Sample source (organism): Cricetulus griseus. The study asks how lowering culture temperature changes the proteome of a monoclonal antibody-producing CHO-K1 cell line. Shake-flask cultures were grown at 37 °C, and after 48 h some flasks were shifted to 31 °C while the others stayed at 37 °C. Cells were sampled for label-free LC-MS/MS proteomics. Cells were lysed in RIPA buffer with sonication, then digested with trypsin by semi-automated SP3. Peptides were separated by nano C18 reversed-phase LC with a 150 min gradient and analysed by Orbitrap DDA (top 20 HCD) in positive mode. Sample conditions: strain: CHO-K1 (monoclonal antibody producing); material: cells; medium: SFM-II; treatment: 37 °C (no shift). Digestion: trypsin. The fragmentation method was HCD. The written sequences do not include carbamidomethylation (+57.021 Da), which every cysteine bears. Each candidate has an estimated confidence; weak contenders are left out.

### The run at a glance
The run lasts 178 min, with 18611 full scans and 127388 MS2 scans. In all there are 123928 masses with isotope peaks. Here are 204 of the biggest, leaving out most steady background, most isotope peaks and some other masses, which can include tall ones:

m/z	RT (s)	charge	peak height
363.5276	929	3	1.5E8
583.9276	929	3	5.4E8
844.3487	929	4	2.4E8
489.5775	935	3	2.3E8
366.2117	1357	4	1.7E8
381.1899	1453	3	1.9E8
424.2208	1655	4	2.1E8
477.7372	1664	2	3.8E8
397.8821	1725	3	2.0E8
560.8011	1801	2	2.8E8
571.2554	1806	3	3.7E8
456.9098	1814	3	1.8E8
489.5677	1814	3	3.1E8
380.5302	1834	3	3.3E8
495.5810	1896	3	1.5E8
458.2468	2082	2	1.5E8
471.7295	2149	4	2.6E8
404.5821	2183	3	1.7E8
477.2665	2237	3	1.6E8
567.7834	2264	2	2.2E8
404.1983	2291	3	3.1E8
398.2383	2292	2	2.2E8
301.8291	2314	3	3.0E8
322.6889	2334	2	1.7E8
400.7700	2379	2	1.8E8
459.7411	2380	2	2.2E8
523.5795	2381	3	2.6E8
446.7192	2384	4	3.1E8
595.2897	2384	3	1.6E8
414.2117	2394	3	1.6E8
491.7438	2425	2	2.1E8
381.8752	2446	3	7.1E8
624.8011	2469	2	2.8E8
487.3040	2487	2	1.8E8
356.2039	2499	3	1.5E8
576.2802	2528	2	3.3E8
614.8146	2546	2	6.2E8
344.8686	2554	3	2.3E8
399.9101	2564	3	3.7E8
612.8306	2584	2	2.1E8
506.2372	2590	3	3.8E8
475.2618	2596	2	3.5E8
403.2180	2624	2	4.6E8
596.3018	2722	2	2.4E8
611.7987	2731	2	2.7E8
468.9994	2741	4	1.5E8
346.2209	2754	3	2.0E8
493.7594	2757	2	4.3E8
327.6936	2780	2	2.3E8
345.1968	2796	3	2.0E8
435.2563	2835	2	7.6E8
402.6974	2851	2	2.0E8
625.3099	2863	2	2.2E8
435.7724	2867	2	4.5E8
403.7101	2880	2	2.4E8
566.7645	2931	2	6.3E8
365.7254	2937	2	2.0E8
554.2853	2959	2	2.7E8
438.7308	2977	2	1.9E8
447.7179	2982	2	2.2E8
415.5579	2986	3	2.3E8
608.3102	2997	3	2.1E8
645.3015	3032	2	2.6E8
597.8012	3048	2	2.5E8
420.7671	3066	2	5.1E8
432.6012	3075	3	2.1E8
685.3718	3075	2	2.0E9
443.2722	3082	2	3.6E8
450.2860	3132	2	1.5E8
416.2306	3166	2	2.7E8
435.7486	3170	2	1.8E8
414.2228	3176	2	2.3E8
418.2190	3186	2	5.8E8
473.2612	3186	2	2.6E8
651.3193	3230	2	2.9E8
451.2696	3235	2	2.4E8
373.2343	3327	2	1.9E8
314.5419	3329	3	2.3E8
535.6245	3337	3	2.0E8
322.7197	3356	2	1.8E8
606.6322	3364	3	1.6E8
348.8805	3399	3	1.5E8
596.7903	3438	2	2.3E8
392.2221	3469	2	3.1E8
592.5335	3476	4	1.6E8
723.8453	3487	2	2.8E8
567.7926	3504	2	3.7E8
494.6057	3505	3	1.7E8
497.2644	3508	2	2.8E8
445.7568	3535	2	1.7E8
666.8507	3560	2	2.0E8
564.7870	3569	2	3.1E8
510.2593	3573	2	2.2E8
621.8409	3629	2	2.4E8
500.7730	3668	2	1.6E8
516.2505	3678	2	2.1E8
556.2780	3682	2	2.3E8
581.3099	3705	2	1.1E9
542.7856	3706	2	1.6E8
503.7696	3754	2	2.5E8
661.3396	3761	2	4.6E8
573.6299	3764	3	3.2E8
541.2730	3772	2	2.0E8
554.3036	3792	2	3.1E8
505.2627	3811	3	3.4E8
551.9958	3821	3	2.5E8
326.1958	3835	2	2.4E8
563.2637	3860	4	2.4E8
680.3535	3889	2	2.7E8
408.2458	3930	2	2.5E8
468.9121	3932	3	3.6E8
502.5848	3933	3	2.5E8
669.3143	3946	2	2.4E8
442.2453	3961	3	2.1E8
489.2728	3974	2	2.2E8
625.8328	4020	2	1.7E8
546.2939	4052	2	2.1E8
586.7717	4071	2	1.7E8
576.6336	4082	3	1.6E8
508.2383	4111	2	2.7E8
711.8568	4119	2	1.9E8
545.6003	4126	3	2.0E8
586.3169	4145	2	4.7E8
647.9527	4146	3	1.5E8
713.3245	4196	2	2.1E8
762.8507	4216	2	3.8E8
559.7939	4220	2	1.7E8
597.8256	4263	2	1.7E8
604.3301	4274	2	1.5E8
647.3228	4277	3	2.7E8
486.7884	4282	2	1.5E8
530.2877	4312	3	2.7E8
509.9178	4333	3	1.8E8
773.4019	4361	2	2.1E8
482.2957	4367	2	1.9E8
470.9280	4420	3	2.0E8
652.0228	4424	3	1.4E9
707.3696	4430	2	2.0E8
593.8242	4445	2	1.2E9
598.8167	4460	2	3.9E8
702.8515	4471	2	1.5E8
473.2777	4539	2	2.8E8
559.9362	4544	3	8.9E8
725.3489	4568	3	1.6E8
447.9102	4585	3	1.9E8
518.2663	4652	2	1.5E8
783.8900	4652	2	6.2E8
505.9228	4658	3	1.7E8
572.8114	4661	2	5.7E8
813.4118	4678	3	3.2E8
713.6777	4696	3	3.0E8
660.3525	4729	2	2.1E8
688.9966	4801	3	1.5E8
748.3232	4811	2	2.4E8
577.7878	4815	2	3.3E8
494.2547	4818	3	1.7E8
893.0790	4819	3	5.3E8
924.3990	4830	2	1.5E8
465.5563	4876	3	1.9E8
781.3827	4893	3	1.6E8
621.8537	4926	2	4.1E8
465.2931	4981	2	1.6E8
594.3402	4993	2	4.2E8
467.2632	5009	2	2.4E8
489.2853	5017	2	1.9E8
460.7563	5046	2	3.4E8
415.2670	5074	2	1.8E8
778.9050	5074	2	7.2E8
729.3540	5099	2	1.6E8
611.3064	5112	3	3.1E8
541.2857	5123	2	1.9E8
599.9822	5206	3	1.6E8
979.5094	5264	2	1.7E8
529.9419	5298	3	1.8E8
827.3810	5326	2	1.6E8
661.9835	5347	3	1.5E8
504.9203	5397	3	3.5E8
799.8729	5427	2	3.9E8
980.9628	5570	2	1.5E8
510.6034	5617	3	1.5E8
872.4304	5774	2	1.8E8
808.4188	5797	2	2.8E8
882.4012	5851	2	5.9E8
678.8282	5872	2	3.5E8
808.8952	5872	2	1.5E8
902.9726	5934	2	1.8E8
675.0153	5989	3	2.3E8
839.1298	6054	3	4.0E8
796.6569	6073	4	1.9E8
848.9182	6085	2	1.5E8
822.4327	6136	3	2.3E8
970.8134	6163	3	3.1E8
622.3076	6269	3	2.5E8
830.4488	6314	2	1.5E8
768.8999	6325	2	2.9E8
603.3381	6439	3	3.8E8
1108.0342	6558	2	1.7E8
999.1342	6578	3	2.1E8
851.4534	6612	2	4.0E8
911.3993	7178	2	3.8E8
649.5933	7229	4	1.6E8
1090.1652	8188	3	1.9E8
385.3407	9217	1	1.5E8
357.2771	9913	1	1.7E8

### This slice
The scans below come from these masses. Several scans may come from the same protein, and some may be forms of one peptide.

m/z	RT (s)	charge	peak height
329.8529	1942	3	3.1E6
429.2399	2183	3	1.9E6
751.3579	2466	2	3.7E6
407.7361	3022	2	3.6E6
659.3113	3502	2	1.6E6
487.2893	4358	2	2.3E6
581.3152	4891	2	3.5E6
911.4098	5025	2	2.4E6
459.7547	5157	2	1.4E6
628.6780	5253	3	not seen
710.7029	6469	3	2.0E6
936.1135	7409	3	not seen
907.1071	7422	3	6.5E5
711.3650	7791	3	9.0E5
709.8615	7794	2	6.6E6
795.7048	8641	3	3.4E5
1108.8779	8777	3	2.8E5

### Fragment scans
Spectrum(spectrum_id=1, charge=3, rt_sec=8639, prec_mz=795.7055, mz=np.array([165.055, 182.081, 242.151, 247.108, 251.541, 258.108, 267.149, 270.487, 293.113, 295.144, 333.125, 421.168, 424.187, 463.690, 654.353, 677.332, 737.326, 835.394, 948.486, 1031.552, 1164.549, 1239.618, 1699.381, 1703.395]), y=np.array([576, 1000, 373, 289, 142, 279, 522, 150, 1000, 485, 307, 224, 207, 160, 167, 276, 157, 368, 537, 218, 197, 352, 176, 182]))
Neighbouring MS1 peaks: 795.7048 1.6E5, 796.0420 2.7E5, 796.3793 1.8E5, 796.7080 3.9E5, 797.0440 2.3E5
Labelled peaks: no ion series assigned
Top hit: unassigned

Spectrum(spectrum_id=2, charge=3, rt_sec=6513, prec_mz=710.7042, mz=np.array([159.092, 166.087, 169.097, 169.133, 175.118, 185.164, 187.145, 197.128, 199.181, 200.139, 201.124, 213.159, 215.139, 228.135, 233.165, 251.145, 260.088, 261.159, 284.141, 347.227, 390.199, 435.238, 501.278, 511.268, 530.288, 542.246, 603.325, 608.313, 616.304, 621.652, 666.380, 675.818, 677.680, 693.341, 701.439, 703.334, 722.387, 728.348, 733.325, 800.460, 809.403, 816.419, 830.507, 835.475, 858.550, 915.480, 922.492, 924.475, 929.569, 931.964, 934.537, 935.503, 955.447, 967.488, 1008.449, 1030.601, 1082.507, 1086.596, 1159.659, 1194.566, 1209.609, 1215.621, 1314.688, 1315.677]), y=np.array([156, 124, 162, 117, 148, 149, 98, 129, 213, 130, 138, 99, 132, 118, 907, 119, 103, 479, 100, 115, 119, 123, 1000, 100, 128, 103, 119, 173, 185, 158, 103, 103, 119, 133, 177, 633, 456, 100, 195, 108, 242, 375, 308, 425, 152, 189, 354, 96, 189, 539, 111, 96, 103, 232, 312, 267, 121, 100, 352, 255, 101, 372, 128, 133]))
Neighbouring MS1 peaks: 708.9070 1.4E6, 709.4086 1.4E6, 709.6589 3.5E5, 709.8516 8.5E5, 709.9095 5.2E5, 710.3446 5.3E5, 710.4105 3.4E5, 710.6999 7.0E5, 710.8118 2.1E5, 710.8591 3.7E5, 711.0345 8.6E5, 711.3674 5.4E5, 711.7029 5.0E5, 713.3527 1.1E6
Labelled peaks: y3 +CKK at 435.238 | y6 +STV at 722.387 | y7 +L at 835.475 | y8 +V at 934.537 | y16^2 at 931.964 | y16^3 at 621.652 | y17^2 +A at 967.488 | y18^3 +P at 677.680 | b2 +VP at 197.128 | b8 at 809.403 | b9 +I at 922.492 | b10 +C at 1082.507 | a2 at 169.133 | int. PSIED at 542.246
Top hit: VPAPSIEDICNVLSTVCKK [98%]
Likely interfering peptide: LFNLVHQAYEVLSDPQTR (3+, m/z 710.70): y1 at 175.118 | b2 at 261.159 | y4 at 501.278 | y5 at 616.304 | y6 at 703.334 | y7 at 816.419 | b10 at 1215.621 | b11 at 1314.688

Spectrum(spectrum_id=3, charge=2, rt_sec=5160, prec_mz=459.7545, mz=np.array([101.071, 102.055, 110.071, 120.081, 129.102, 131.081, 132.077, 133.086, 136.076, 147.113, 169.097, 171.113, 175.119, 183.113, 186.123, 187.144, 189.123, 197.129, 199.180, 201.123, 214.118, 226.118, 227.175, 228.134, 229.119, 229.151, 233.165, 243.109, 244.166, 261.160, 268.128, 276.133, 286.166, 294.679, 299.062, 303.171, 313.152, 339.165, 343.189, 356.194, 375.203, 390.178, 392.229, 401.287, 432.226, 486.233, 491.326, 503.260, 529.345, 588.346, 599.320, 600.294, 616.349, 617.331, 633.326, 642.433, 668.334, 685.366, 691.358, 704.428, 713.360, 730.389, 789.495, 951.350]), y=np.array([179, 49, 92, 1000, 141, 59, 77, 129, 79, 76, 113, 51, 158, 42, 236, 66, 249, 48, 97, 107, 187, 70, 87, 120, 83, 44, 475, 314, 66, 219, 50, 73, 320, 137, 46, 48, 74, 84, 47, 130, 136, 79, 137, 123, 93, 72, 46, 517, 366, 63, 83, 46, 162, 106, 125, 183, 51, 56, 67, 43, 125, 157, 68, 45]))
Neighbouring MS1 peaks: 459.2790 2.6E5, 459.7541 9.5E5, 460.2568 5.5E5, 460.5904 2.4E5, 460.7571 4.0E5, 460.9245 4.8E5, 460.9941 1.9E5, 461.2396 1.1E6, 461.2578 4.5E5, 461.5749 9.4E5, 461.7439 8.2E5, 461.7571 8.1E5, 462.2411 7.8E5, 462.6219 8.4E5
Labelled peaks: y2 +VA at 189.123 | y3 +N at 303.171 | b2 +LF at 261.160 | b3 +N at 375.203 | b4 +Q at 503.260 | b5 +I at 616.349 | b6 +N at 730.389 | y2-H2O at 171.113 | b4-NH3 at 486.233 | b5-NH3 at 599.320 | b6-NH3 at 713.360 | a2 at 233.165 | int. NQI at 356.194 | int. FNQ at 390.178 | immonium Q at 101.071 | immonium F at 120.081
Top hit: LFNQINVA [98%]
Likely interfering peptide: GAFIQLLR (2+, m/z 459.28): y1 at 175.119 | b3 at 276.133 | y3 at 401.287 | y4 at 529.345 | y5 at 642.433 | y6 at 789.495

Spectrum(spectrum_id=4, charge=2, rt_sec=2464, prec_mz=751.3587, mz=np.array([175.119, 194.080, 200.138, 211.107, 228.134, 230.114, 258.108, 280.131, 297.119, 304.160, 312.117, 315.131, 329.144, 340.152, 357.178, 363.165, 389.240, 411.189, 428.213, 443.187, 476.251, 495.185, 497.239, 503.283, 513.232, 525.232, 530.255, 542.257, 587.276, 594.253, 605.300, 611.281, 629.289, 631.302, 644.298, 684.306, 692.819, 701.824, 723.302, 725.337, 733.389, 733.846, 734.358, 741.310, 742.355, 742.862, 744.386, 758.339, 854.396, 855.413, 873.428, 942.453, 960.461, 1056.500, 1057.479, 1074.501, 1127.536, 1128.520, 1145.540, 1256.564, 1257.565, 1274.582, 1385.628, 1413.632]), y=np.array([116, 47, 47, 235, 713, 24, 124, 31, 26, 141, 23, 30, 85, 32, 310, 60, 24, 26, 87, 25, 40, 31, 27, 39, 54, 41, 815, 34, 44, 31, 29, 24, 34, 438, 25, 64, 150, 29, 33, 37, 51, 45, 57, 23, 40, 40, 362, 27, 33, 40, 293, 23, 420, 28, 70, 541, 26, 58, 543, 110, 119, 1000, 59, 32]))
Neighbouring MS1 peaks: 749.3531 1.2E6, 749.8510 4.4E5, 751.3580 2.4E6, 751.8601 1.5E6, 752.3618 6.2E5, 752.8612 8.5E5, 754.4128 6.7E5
Labelled peaks: y1 +R at 175.119 | y2 +E at 304.160 | y4 +PE at 530.255 | y5 +T at 631.302 | y6 +L at 744.386 | y7 +E at 873.428 | y8 +S at 960.461 | y9 +N at 1074.501 | y10 +A at 1145.540 | y11 +E at 1274.582 | y12^2 +Q at 701.824 | b2 +VQ at 228.134 | b3 +E at 357.178 | b4 +A at 428.213 | b5 +N at 542.257 | b6 +S at 629.289 | y4-NH3 at 513.232 | y7-H2O at 855.413 | y8-H2O at 942.453 | y9-H2O at 1056.500 | y9-NH3 at 1057.479 | y10-H2O at 1127.536 | y10-NH3 at 1128.520 | y11-H2O at 1256.564 | y11-NH3 at 1257.565 | y12-H2O^2 at 692.819 | b2-NH3 at 211.107 | b3-NH3 at 340.152 | b4-NH3 at 411.189 | b5-NH3 at 525.232 | b6-H2O at 611.281 | b7-NH3 at 741.310 | a2 at 200.138 | precursor-H2O^2 at 742.355 | int. QE-CO at 230.114 | int. QE at 258.108 | int. EAN-H2O at 297.119 | int. EAN at 315.131 | int. QEA at 329.144 | int. QEAN at 443.187 | precursor-H2O^2 isotope at 742.862
Top hit: VQEANSELTPEER [99%]

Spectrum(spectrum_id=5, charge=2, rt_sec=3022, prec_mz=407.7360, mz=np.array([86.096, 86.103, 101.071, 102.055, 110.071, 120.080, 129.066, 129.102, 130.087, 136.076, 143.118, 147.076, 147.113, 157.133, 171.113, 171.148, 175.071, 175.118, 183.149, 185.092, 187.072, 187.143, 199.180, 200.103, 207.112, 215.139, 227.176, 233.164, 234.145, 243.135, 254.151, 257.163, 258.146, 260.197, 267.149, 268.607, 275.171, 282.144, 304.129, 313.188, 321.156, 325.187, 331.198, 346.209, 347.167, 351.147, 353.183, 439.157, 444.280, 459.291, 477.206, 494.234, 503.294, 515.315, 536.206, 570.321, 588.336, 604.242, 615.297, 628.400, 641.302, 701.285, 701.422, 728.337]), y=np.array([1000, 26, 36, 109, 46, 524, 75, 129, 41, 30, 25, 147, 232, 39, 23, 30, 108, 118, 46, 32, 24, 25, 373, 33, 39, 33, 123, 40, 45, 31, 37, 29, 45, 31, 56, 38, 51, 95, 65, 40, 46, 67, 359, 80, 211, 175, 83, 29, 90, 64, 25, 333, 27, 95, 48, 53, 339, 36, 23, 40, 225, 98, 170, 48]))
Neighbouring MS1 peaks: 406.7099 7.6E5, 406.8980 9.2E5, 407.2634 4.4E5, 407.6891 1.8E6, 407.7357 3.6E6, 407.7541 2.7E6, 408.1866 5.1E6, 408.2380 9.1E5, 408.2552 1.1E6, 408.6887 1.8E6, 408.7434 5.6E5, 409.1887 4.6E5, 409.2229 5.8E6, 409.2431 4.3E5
Labelled peaks: y1 +K at 147.113 | y2 +S at 234.145 | y3 +P at 331.198 | y4 +L at 444.280 | y5 +A at 515.315 | y6 +L at 628.400 | b2 +EG at 187.072 | y1-H2O at 129.102 | y1-NH3 at 130.087 | y3-H2O at 313.188 | b3-H2O at 282.144 | b4-H2O at 353.183 | a1 at 102.055 | immonium L/I at 86.096
Top hit: EGLALPSK [99%]

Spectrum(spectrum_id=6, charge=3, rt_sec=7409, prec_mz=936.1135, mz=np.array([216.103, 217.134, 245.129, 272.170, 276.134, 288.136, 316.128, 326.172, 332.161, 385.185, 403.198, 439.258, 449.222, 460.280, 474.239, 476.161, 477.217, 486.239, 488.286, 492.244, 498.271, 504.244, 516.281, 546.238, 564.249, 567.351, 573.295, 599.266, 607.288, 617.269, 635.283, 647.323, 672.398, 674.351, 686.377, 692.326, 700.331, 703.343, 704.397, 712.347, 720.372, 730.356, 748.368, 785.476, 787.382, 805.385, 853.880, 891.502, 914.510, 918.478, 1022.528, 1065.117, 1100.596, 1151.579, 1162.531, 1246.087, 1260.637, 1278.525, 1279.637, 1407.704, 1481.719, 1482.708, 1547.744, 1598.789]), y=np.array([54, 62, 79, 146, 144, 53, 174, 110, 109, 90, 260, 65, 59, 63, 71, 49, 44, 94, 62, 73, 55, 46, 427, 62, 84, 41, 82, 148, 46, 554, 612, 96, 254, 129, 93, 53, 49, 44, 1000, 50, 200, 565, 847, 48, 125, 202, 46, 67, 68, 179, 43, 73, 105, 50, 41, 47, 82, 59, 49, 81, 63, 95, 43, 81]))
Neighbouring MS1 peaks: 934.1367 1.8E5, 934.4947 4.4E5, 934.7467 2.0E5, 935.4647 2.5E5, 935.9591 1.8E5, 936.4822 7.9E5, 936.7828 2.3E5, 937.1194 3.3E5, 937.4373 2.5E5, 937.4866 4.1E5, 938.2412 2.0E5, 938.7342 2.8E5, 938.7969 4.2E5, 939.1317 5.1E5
Labelled peaks: y6 at 672.398 | y7 +I at 785.476 | y8 +E at 914.510 | y9 +W at 1100.596 | y10 +C at 1260.637 | y11 +F at 1407.704 | b2 +WE at 316.128 | b11^2 at 700.331 | b13^2 +FC at 853.880 | b10-NH3^2 at 635.283 | a2 at 288.136
Top hit: WELQDDKEQNLFCWEIPVEIKS [90%]

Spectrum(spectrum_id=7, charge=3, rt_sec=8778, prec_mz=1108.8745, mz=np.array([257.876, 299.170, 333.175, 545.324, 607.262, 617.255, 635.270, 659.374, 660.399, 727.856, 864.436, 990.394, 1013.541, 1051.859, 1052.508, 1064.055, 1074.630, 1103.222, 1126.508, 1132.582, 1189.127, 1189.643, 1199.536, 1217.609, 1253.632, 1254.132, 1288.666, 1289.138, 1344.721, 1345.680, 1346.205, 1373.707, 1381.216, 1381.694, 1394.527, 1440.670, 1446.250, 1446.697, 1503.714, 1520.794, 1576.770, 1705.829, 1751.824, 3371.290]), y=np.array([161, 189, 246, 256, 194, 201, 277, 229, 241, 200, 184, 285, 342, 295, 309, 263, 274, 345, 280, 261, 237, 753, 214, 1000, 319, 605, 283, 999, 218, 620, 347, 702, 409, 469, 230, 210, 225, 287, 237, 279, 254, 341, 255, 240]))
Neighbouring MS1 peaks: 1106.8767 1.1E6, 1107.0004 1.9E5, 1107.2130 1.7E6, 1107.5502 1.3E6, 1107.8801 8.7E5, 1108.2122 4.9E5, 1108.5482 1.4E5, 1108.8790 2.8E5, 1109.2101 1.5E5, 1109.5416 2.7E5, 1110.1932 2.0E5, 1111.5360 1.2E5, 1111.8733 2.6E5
Labelled peaks: y5 at 660.399 | y9 at 1074.630 | y10 +D at 1189.643 | y11^2 +K at 659.374 | y17^2 at 1013.541 | y18^2 +T at 1064.055 | y21^2 +E[Cation:Na]LD at 1253.632 | y22^2 +A at 1289.138 | y23^2 +I at 1345.680 | y24^2 +A at 1381.216 | y27^2 +FDE at 1576.770 | b6 at 635.270 | b6-H2O at 617.255 | precursor-NH3^3 at 1103.222 | y21^2 isotope at 1254.132
Top hit: TAFDEAIAELDTLSEESYKDSTLIMQLLR with a sodium ion in place of a proton (+21.982 Da); the site is not settled [40%]

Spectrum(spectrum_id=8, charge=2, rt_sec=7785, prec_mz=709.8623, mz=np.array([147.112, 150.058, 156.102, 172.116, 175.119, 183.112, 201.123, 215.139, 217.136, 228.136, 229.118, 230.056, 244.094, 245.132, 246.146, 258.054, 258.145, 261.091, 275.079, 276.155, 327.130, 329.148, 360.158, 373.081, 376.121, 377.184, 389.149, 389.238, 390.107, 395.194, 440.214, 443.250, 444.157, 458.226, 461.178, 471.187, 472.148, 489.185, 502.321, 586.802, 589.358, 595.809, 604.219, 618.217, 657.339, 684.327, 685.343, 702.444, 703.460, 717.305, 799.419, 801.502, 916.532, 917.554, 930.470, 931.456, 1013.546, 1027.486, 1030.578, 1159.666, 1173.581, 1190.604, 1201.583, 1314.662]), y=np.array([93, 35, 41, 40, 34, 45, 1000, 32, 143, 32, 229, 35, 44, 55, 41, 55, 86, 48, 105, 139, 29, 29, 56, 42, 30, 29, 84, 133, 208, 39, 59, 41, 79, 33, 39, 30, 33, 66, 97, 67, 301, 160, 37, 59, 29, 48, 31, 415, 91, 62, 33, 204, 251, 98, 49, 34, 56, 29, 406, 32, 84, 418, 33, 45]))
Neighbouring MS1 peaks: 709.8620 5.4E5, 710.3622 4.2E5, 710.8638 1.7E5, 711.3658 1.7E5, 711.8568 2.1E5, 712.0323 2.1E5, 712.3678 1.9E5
Labelled peaks: y1 +K at 147.112 | y2 +E at 276.155 | y3 +L at 389.238 | y4 +L at 502.321 | y5 +S at 589.358 | y6 +L at 702.444 | y7 +V at 801.502 | y8 +D at 916.532 | y9 +N at 1030.578 | y10 +C at 1190.604 | y10^2 at 595.809 | b2 +DI at 229.118 | b3 +C at 389.149 | b5 +ND at 618.217 | y2-H2O at 258.145 | y9-NH3 at 1013.546 | y10-NH3 at 1173.581 | y10-H2O^2 at 586.802 | a2 at 201.123 | int. CN at 275.079 | int. NDV at 329.148 | int. CND at 390.107 | int. SLLE at 443.250
Top hit: DICNDVLSLLEK [99%]

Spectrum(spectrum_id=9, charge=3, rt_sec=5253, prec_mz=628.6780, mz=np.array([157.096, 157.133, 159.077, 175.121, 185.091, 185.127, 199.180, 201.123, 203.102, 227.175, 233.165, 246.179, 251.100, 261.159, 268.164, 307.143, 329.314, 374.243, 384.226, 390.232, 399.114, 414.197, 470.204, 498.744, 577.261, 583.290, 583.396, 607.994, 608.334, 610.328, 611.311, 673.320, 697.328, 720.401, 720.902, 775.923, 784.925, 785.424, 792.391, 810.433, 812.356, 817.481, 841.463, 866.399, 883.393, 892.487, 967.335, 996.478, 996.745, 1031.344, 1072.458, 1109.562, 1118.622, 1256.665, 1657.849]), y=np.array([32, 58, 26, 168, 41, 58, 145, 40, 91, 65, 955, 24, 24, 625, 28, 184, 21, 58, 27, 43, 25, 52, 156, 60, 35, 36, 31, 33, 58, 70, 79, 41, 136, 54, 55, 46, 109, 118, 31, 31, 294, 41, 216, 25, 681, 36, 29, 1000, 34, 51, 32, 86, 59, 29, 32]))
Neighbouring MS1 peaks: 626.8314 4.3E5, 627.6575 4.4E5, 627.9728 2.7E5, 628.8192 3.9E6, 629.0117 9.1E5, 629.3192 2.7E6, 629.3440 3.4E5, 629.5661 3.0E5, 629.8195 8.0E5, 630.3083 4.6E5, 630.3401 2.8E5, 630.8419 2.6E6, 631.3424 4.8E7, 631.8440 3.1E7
Labelled peaks: y3 +KDK at 390.232 | y7 at 817.481 | y10 +GLM at 1118.622 | y13^2 +AIH at 720.401 | y14^2 +E at 784.925 | y15^2 +I at 841.463 | b2 +TT at 203.102 | y14-H2O^2 at 775.923 | b2-H2O at 185.091 | y13^2 isotope at 720.902 | y14^2 isotope at 785.424
Top hit: TTIEAIHGLMSQVIKDK [90%]
Likely interfering peptide: FLLADNLYCK (2+, m/z 628.82): b2 at 261.159 | y2 at 307.143 | b3 at 374.243 | y3 at 470.204 | y4 at 583.290 | y5 at 697.328 | y6 at 812.356 | y7 at 883.393 | y8 at 996.478 | y9 at 1109.562

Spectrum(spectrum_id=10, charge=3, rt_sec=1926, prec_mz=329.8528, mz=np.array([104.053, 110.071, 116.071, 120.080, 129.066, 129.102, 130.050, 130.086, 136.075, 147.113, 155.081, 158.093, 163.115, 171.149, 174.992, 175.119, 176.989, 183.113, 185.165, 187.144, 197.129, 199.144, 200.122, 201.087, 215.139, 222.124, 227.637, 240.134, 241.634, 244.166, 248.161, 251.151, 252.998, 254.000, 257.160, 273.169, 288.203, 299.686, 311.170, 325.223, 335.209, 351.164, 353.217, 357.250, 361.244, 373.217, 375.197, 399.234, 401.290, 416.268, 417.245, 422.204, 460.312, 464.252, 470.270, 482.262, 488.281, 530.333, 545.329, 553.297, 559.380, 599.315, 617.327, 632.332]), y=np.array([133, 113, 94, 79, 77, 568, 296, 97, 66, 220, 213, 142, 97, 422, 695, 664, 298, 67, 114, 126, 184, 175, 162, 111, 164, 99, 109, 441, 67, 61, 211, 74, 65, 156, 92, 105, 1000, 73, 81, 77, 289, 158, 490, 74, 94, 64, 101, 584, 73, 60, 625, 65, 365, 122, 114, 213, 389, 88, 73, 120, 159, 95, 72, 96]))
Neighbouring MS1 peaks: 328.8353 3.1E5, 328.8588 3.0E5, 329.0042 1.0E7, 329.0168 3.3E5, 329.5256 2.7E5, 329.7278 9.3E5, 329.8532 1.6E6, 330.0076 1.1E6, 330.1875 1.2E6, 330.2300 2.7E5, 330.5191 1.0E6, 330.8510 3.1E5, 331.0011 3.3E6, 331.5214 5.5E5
Labelled peaks: y1 +R at 175.119 | y2 +L at 288.203 | y3 +E at 417.245 | y4 +A at 488.281 | y5 +E at 617.327 | y1-NH3 at 158.093 | y3-H2O at 399.234 | y3-H2O^2 at 200.122 | y4-H2O at 470.270 | y5-H2O at 599.315 | b2-H2O at 240.134 | b3-H2O at 353.217 | b4-H2O at 482.262 | b4-H2O^2 at 241.634 | b5-H2O at 553.297 | int. EA at 201.087
Top hit: EKIEAELR [99%]

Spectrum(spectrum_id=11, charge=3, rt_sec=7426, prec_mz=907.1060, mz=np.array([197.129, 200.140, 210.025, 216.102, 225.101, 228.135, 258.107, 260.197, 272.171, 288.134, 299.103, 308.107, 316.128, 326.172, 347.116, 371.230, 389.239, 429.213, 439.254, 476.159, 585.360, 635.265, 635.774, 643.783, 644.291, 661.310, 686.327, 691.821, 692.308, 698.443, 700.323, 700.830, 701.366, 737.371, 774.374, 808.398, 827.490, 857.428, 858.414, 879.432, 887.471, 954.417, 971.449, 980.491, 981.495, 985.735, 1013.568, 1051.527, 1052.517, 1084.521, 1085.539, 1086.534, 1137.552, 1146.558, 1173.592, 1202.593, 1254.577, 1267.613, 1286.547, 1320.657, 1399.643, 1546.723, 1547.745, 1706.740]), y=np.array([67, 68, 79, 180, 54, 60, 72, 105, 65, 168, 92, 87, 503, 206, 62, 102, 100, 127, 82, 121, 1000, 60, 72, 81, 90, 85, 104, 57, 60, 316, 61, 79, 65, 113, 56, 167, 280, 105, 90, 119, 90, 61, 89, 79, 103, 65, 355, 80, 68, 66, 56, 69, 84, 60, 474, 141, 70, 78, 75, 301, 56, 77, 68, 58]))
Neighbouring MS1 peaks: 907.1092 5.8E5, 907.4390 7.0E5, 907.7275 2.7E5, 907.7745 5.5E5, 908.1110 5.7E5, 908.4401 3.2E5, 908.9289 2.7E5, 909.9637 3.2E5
Against scan 6, this peptide measures about 87.02 Da lighter. The peaks in common include that scan's b2 and b11^2. Moved by the same mass: scan 6's y7 to 698.443 (y6 here), y8 to 827.490 (y7 here), y9 to 1013.568 (y8 here), y10 to 1173.592 (y9 here), y11 to 1320.657 (y10 here).
Labelled peaks: y2 +IK at 260.197 | y3 +E at 389.239 | y5 +PV at 585.360 | y6 +I at 698.443 | y7 +E at 827.490 | y8 +W at 1013.568 | y9 +C at 1173.592 | y10 +F at 1320.657 | y19^2 at 1202.593 | b2 +WE at 316.128 | b3 +L at 429.213 | b10 at 1286.547 | b10^2 at 643.783 | b11 +L at 1399.643 | b11^2 at 700.323 | b12 +F at 1546.723 | b13 +C at 1706.740 | y3-H2O at 371.230 | y18-NH3^2 at 1137.552 | b10-NH3^2 at 635.265 | b11-NH3^2 at 691.821 | a2 at 288.134 | int. PV at 197.129 | int. NL-CO at 200.140 | int. NL at 228.135 | int. EQ at 258.107 | int. FC at 308.107 | int. PVE at 326.172 | int. CW at 347.116 | int. EIPV at 439.254 | int. CWE at 476.159 | b11^2 isotope at 700.830
Top hit: WELQDDKEQNLFCWEIPVEIK [99%]

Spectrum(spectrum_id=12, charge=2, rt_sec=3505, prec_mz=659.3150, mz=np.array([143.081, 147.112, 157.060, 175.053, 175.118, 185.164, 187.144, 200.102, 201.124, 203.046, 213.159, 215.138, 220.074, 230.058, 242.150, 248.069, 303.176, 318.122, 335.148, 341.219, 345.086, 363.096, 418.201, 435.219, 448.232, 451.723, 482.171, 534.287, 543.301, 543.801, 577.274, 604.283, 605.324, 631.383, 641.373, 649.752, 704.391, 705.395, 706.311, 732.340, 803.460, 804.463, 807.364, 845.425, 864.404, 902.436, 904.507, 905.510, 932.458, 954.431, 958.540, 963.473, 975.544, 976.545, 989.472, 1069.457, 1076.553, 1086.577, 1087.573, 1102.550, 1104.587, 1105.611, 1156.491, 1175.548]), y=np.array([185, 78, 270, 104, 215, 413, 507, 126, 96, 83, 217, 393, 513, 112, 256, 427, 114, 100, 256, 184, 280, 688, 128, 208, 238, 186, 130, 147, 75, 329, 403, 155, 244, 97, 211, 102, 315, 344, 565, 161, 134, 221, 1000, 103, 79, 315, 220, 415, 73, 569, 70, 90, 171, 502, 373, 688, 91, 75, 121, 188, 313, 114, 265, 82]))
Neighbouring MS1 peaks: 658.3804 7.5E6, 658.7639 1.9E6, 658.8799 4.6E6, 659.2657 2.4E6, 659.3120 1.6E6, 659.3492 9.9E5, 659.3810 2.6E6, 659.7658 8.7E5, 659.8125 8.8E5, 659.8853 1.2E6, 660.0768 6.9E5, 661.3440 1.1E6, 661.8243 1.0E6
Labelled peaks: y1 +R at 175.118 | y3 +GA at 303.176 | y4 +D at 418.201 | y5 +W at 604.283 | y6 +Q at 732.340 | y7 +L at 845.425 | y8 +S at 932.458 | y9 +G at 989.472 | y11 +AD at 1175.548 | b2 +AA at 143.081
Top hit: AAADGSLQWDGAR [90%]
Likely interfering peptide: VLQATVVAVGSGSK (2+, m/z 658.38): y1 at 147.112 | b2 at 213.159 | b3 at 341.219 | y5 at 435.219 | y6 at 534.287 | y7 at 605.324 | y8 at 704.391 | y9 at 803.460 | y10 at 904.507 | y11 at 975.544

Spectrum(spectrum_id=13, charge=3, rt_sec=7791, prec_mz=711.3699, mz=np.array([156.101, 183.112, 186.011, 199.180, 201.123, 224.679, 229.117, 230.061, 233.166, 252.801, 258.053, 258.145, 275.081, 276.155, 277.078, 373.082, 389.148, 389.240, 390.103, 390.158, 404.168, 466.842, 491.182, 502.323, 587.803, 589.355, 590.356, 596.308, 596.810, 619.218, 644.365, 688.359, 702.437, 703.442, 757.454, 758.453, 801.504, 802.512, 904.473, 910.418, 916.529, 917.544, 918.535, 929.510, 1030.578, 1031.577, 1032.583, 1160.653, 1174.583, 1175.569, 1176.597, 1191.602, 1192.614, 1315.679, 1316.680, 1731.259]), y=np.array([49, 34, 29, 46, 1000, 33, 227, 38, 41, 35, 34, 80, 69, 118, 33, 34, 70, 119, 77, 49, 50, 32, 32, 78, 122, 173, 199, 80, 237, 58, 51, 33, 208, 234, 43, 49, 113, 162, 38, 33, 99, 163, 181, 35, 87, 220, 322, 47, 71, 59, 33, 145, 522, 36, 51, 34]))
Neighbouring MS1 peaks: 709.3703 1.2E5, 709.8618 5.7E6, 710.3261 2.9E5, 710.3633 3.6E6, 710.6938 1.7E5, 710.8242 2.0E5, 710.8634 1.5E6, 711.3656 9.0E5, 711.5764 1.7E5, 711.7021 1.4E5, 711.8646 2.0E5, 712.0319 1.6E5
Labelled peaks: y2 +EK at 276.155 | y3 +L at 389.240 | y4 +L at 502.323 | y5 +S at 589.355 | y6 +L at 702.437 | y7 +V at 801.504 | y8 +D at 916.529 | y9 +N[Deamidated] at 1031.577 | y10 +C at 1191.602 | y10^2 at 596.308 | y2-H2O at 258.145 | y10-NH3 at 1174.583 | int. DIC at 389.148 | y5 isotope at 590.356 | y10^2 isotope at 596.810 | y6 isotope at 703.442 | y7 isotope at 802.512 | y9 isotope at 1032.583 | y10 isotope at 1192.614
Top hit: IEAELRDICN[Deamidated]DVLSLLEK with an M+1 precursor [85%]

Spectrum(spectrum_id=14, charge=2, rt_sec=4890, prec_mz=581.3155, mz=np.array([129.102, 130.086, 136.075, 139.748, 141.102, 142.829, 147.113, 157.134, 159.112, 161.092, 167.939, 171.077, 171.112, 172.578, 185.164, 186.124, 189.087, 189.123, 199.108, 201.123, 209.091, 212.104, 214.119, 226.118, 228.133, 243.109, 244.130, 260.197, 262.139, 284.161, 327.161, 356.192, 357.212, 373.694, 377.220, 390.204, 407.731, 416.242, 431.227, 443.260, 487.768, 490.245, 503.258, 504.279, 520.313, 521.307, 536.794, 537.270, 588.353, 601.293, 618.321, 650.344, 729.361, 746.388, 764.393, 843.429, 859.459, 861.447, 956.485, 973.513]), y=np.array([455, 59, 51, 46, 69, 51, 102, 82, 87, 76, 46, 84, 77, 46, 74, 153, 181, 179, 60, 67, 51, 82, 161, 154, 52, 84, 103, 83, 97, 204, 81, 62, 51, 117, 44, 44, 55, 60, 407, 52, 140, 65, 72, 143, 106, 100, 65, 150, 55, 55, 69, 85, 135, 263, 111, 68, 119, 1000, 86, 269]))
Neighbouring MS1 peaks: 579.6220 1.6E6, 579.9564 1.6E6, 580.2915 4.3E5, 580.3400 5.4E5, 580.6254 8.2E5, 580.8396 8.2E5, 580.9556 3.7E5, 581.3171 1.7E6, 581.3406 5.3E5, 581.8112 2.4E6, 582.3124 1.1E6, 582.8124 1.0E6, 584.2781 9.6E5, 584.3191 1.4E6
Compared with scan 3, the neutral mass is about 243.12 Da heavier. The peaks in common include scan 3's y2. Moved by the same mass: scan 3's b2 to 504.279 (b4 here), b3 to 618.321 (b5 here), b4 to 746.388 (b6 here), b5 to 859.459 (b7 here), b6 to 973.513 (b8 here).
Labelled peaks: y2 +VA at 189.123 | y4 +IN at 416.242 | b2 +DK at 244.130 | b3 +L at 357.212 | b4 +F at 504.279 | b5 +N at 618.321 | b6 +Q at 746.388 | b6^2 at 373.694 | b7 +I at 859.459 | b8 +N at 973.513 | b9^2 +V at 536.794 | y2-H2O at 171.112 | b2-H2O at 226.118 | b5-NH3 at 601.293 | b6-NH3 at 729.361 | b8-NH3 at 956.485 | int. NQI at 356.192 | int. LFNQ at 503.258
Top hit: DKLFNQINVA [99%]

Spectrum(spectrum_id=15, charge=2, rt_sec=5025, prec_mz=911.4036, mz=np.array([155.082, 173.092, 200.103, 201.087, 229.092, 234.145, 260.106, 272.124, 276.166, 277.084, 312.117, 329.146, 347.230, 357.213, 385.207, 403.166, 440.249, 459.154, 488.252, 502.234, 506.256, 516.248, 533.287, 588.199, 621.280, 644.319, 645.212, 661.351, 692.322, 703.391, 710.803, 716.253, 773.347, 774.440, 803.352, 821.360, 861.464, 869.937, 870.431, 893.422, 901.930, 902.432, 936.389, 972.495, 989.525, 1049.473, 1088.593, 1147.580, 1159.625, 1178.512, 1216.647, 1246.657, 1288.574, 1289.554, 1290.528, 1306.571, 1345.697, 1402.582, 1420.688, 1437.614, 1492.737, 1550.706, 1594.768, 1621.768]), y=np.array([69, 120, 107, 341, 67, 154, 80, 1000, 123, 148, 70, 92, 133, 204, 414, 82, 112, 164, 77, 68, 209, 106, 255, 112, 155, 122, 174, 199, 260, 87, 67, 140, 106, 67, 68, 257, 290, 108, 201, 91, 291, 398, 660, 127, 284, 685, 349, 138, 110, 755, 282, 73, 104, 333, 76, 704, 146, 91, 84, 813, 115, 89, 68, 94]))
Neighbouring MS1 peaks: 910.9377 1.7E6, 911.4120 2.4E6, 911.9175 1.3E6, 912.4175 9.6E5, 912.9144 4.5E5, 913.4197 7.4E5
Labelled peaks: y2 +TR at 276.166 | y4 +TE at 506.256 | y5 +D at 621.280 | y6 +A at 692.322 | y7 +E at 821.360 | y8 +D at 936.389 | y9 +L at 1049.473 | y10 +E at 1178.512 | y11 +Q at 1306.571 | y12 +M at 1437.614 | y13 +L at 1550.706 | b2 +AE at 201.087 | b3 +A at 272.124 | b4 +L at 385.207 | b5 +M at 516.248 | b7 +QE at 773.347 | y4-H2O at 488.252 | y7-H2O at 803.352 | y11-H2O at 1288.574 | y11-NH3 at 1289.554 | y12-NH3^2 at 710.803 | a2 at 173.092 | a4 at 357.213 | int. MQ at 260.106 | int. LMQE at 502.234
Top hit: AEALMQELDEADTETR [90%]
Likely interfering peptide: NNSSSSVDDTIVALNMR (2+, m/z 911.93): b2 at 229.092 | y4 at 533.287 | y6 at 703.391 | y10 at 1147.580 | y15 at 1594.768

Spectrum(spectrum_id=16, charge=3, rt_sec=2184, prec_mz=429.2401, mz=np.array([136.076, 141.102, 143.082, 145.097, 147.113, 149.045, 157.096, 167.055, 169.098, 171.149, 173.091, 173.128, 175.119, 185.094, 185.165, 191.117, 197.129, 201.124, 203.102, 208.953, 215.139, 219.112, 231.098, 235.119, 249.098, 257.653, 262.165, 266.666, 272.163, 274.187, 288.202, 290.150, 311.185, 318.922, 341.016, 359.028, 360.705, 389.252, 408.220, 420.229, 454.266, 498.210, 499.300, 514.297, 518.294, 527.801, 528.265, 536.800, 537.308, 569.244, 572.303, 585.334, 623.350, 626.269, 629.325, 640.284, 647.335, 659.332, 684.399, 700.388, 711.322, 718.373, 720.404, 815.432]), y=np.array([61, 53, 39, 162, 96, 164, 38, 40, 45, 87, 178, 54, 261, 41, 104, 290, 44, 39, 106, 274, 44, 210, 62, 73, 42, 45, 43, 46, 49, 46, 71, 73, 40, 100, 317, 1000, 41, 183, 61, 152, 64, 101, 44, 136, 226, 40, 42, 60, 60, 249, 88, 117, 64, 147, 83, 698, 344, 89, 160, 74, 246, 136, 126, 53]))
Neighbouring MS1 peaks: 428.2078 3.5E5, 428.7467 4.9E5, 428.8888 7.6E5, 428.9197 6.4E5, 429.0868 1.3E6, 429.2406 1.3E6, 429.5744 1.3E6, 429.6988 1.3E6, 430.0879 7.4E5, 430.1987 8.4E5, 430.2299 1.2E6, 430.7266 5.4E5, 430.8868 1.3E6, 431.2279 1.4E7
Labelled peaks: y1 +R at 175.119 | y2 +L at 288.202 | y3 +T at 389.252 | y4 +E at 518.294 | y5 +E at 647.335 | y6 +A at 718.373 | y7 +P at 815.432 | y7^2 at 408.220 | y5-H2O at 629.325 | b4-NH3 at 454.266 | b6-H2O^2 at 311.185
Top hit: QKLTPAEETLR [99%]
Likely interfering peptide: FAAAYCR (2+, m/z 429.70): b2 at 219.112 | b3 at 290.150 | y3 at 498.210 | y5 at 640.284 | y6 at 711.322

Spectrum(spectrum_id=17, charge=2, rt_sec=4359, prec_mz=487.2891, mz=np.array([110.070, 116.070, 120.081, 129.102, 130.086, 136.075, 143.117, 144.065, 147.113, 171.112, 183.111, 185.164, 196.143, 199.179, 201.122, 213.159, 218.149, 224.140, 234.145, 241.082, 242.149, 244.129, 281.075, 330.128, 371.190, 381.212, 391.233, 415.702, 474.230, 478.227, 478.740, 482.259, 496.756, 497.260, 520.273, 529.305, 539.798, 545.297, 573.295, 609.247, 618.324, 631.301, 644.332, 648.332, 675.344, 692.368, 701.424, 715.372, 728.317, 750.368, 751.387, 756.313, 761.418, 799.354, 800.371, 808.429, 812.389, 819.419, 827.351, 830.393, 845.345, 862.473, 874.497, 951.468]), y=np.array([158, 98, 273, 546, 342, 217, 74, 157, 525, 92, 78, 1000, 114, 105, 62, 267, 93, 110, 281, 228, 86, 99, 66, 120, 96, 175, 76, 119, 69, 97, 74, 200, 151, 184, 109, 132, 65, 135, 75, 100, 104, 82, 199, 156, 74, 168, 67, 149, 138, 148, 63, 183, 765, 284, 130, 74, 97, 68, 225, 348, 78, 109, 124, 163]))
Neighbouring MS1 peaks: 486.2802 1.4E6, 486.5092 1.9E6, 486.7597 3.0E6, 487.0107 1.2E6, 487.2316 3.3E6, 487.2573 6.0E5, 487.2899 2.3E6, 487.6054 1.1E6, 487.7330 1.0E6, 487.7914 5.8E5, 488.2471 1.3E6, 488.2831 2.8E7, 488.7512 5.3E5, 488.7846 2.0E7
Labelled peaks: y1 +K at 147.113 | y3 +ML at 391.233 | y4 +E at 520.273 | y5 +Q at 648.332 | y6 +I at 761.418 | y6^2 at 381.212 | y7 +I at 874.497 | b2 +VI at 213.159 | y1-H2O at 129.102 | y1-NH3 at 130.086 | y5-NH3 at 631.301 | a2 at 185.164 | int. IQE at 371.190
Top hit: VIIQEMLK [99%]

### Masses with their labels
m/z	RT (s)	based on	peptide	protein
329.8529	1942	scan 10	EKIEAELR	Ywhaz
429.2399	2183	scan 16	QKLTPAEETLR	CUNH7orf50
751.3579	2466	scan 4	VQEANSELTPEER	CUNH7orf50
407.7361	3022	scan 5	EGLALPSK	Rfc3
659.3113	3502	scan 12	AAADGSLQWDGAR	Rusf1
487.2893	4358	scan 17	VIIQEMLK	Rfc3
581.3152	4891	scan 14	DKLFNQINVA	Cops5
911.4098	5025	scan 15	AEALMQELDEADTETR	CUNH7orf50
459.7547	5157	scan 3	LFNQINVA	Cops5
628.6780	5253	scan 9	TTIEAIHGLMSQVIKDK	Cops5
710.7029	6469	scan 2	VPAPSIEDICNVLSTVCKK	Rfc3
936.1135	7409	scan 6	WELQDDKEQNLFCWEIPVEIKS	Npc2
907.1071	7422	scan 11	WELQDDKEQNLFCWEIPVEIK	Npc2
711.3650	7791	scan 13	IEAELRDICN[Deamidated]DVLSLLEK with an M+1 precursor	Ywhaz
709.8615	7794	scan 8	DICNDVLSLLEK	Ywhaz
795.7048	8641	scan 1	unlabelled	-
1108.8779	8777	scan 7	TAFDEAIAELDTLSEESYKDSTLIMQLLR + a sodium ion in place of a proton (+21.982 Da) (site open) (only a guess)	Ywhaz, if the peptide is right

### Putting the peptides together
- Scans 2, 5 and 17: 3 peptides of Replication factor C subunit 3 (Rfc3, A0A061I1V0). These scans cover residues 106-113 and 184-210 of its 356 residues.
- Scans 3, 9 and 14: 3 peptides of COP9 signalosome complex subunit 5 (Cops5, A0A8C2N1C4). These scans cover residues 365-389 of its 389 residues.
- Scans 4, 15 and 16: 3 peptides of Uncharacterized protein C7orf50 homolog isoform X2 (CUNH7orf50, A0A9J7GX90). These scans cover residues 18-28, 43-55 and 161-176 of its 272 residues.
- Scans 6 and 11: 2 peptides of NPC intracellular cholesterol transporter 2 (Npc2, G3I936). These scans cover residues 128-149 of its 149 residues.
- Scans 8, 10 and 13: 3 peptides of 14-3-3 protein zeta/delta (Ywhaz, G3HKZ1). These scans cover residues 84-103 of its 245 residues. Scan 7 may belong here too.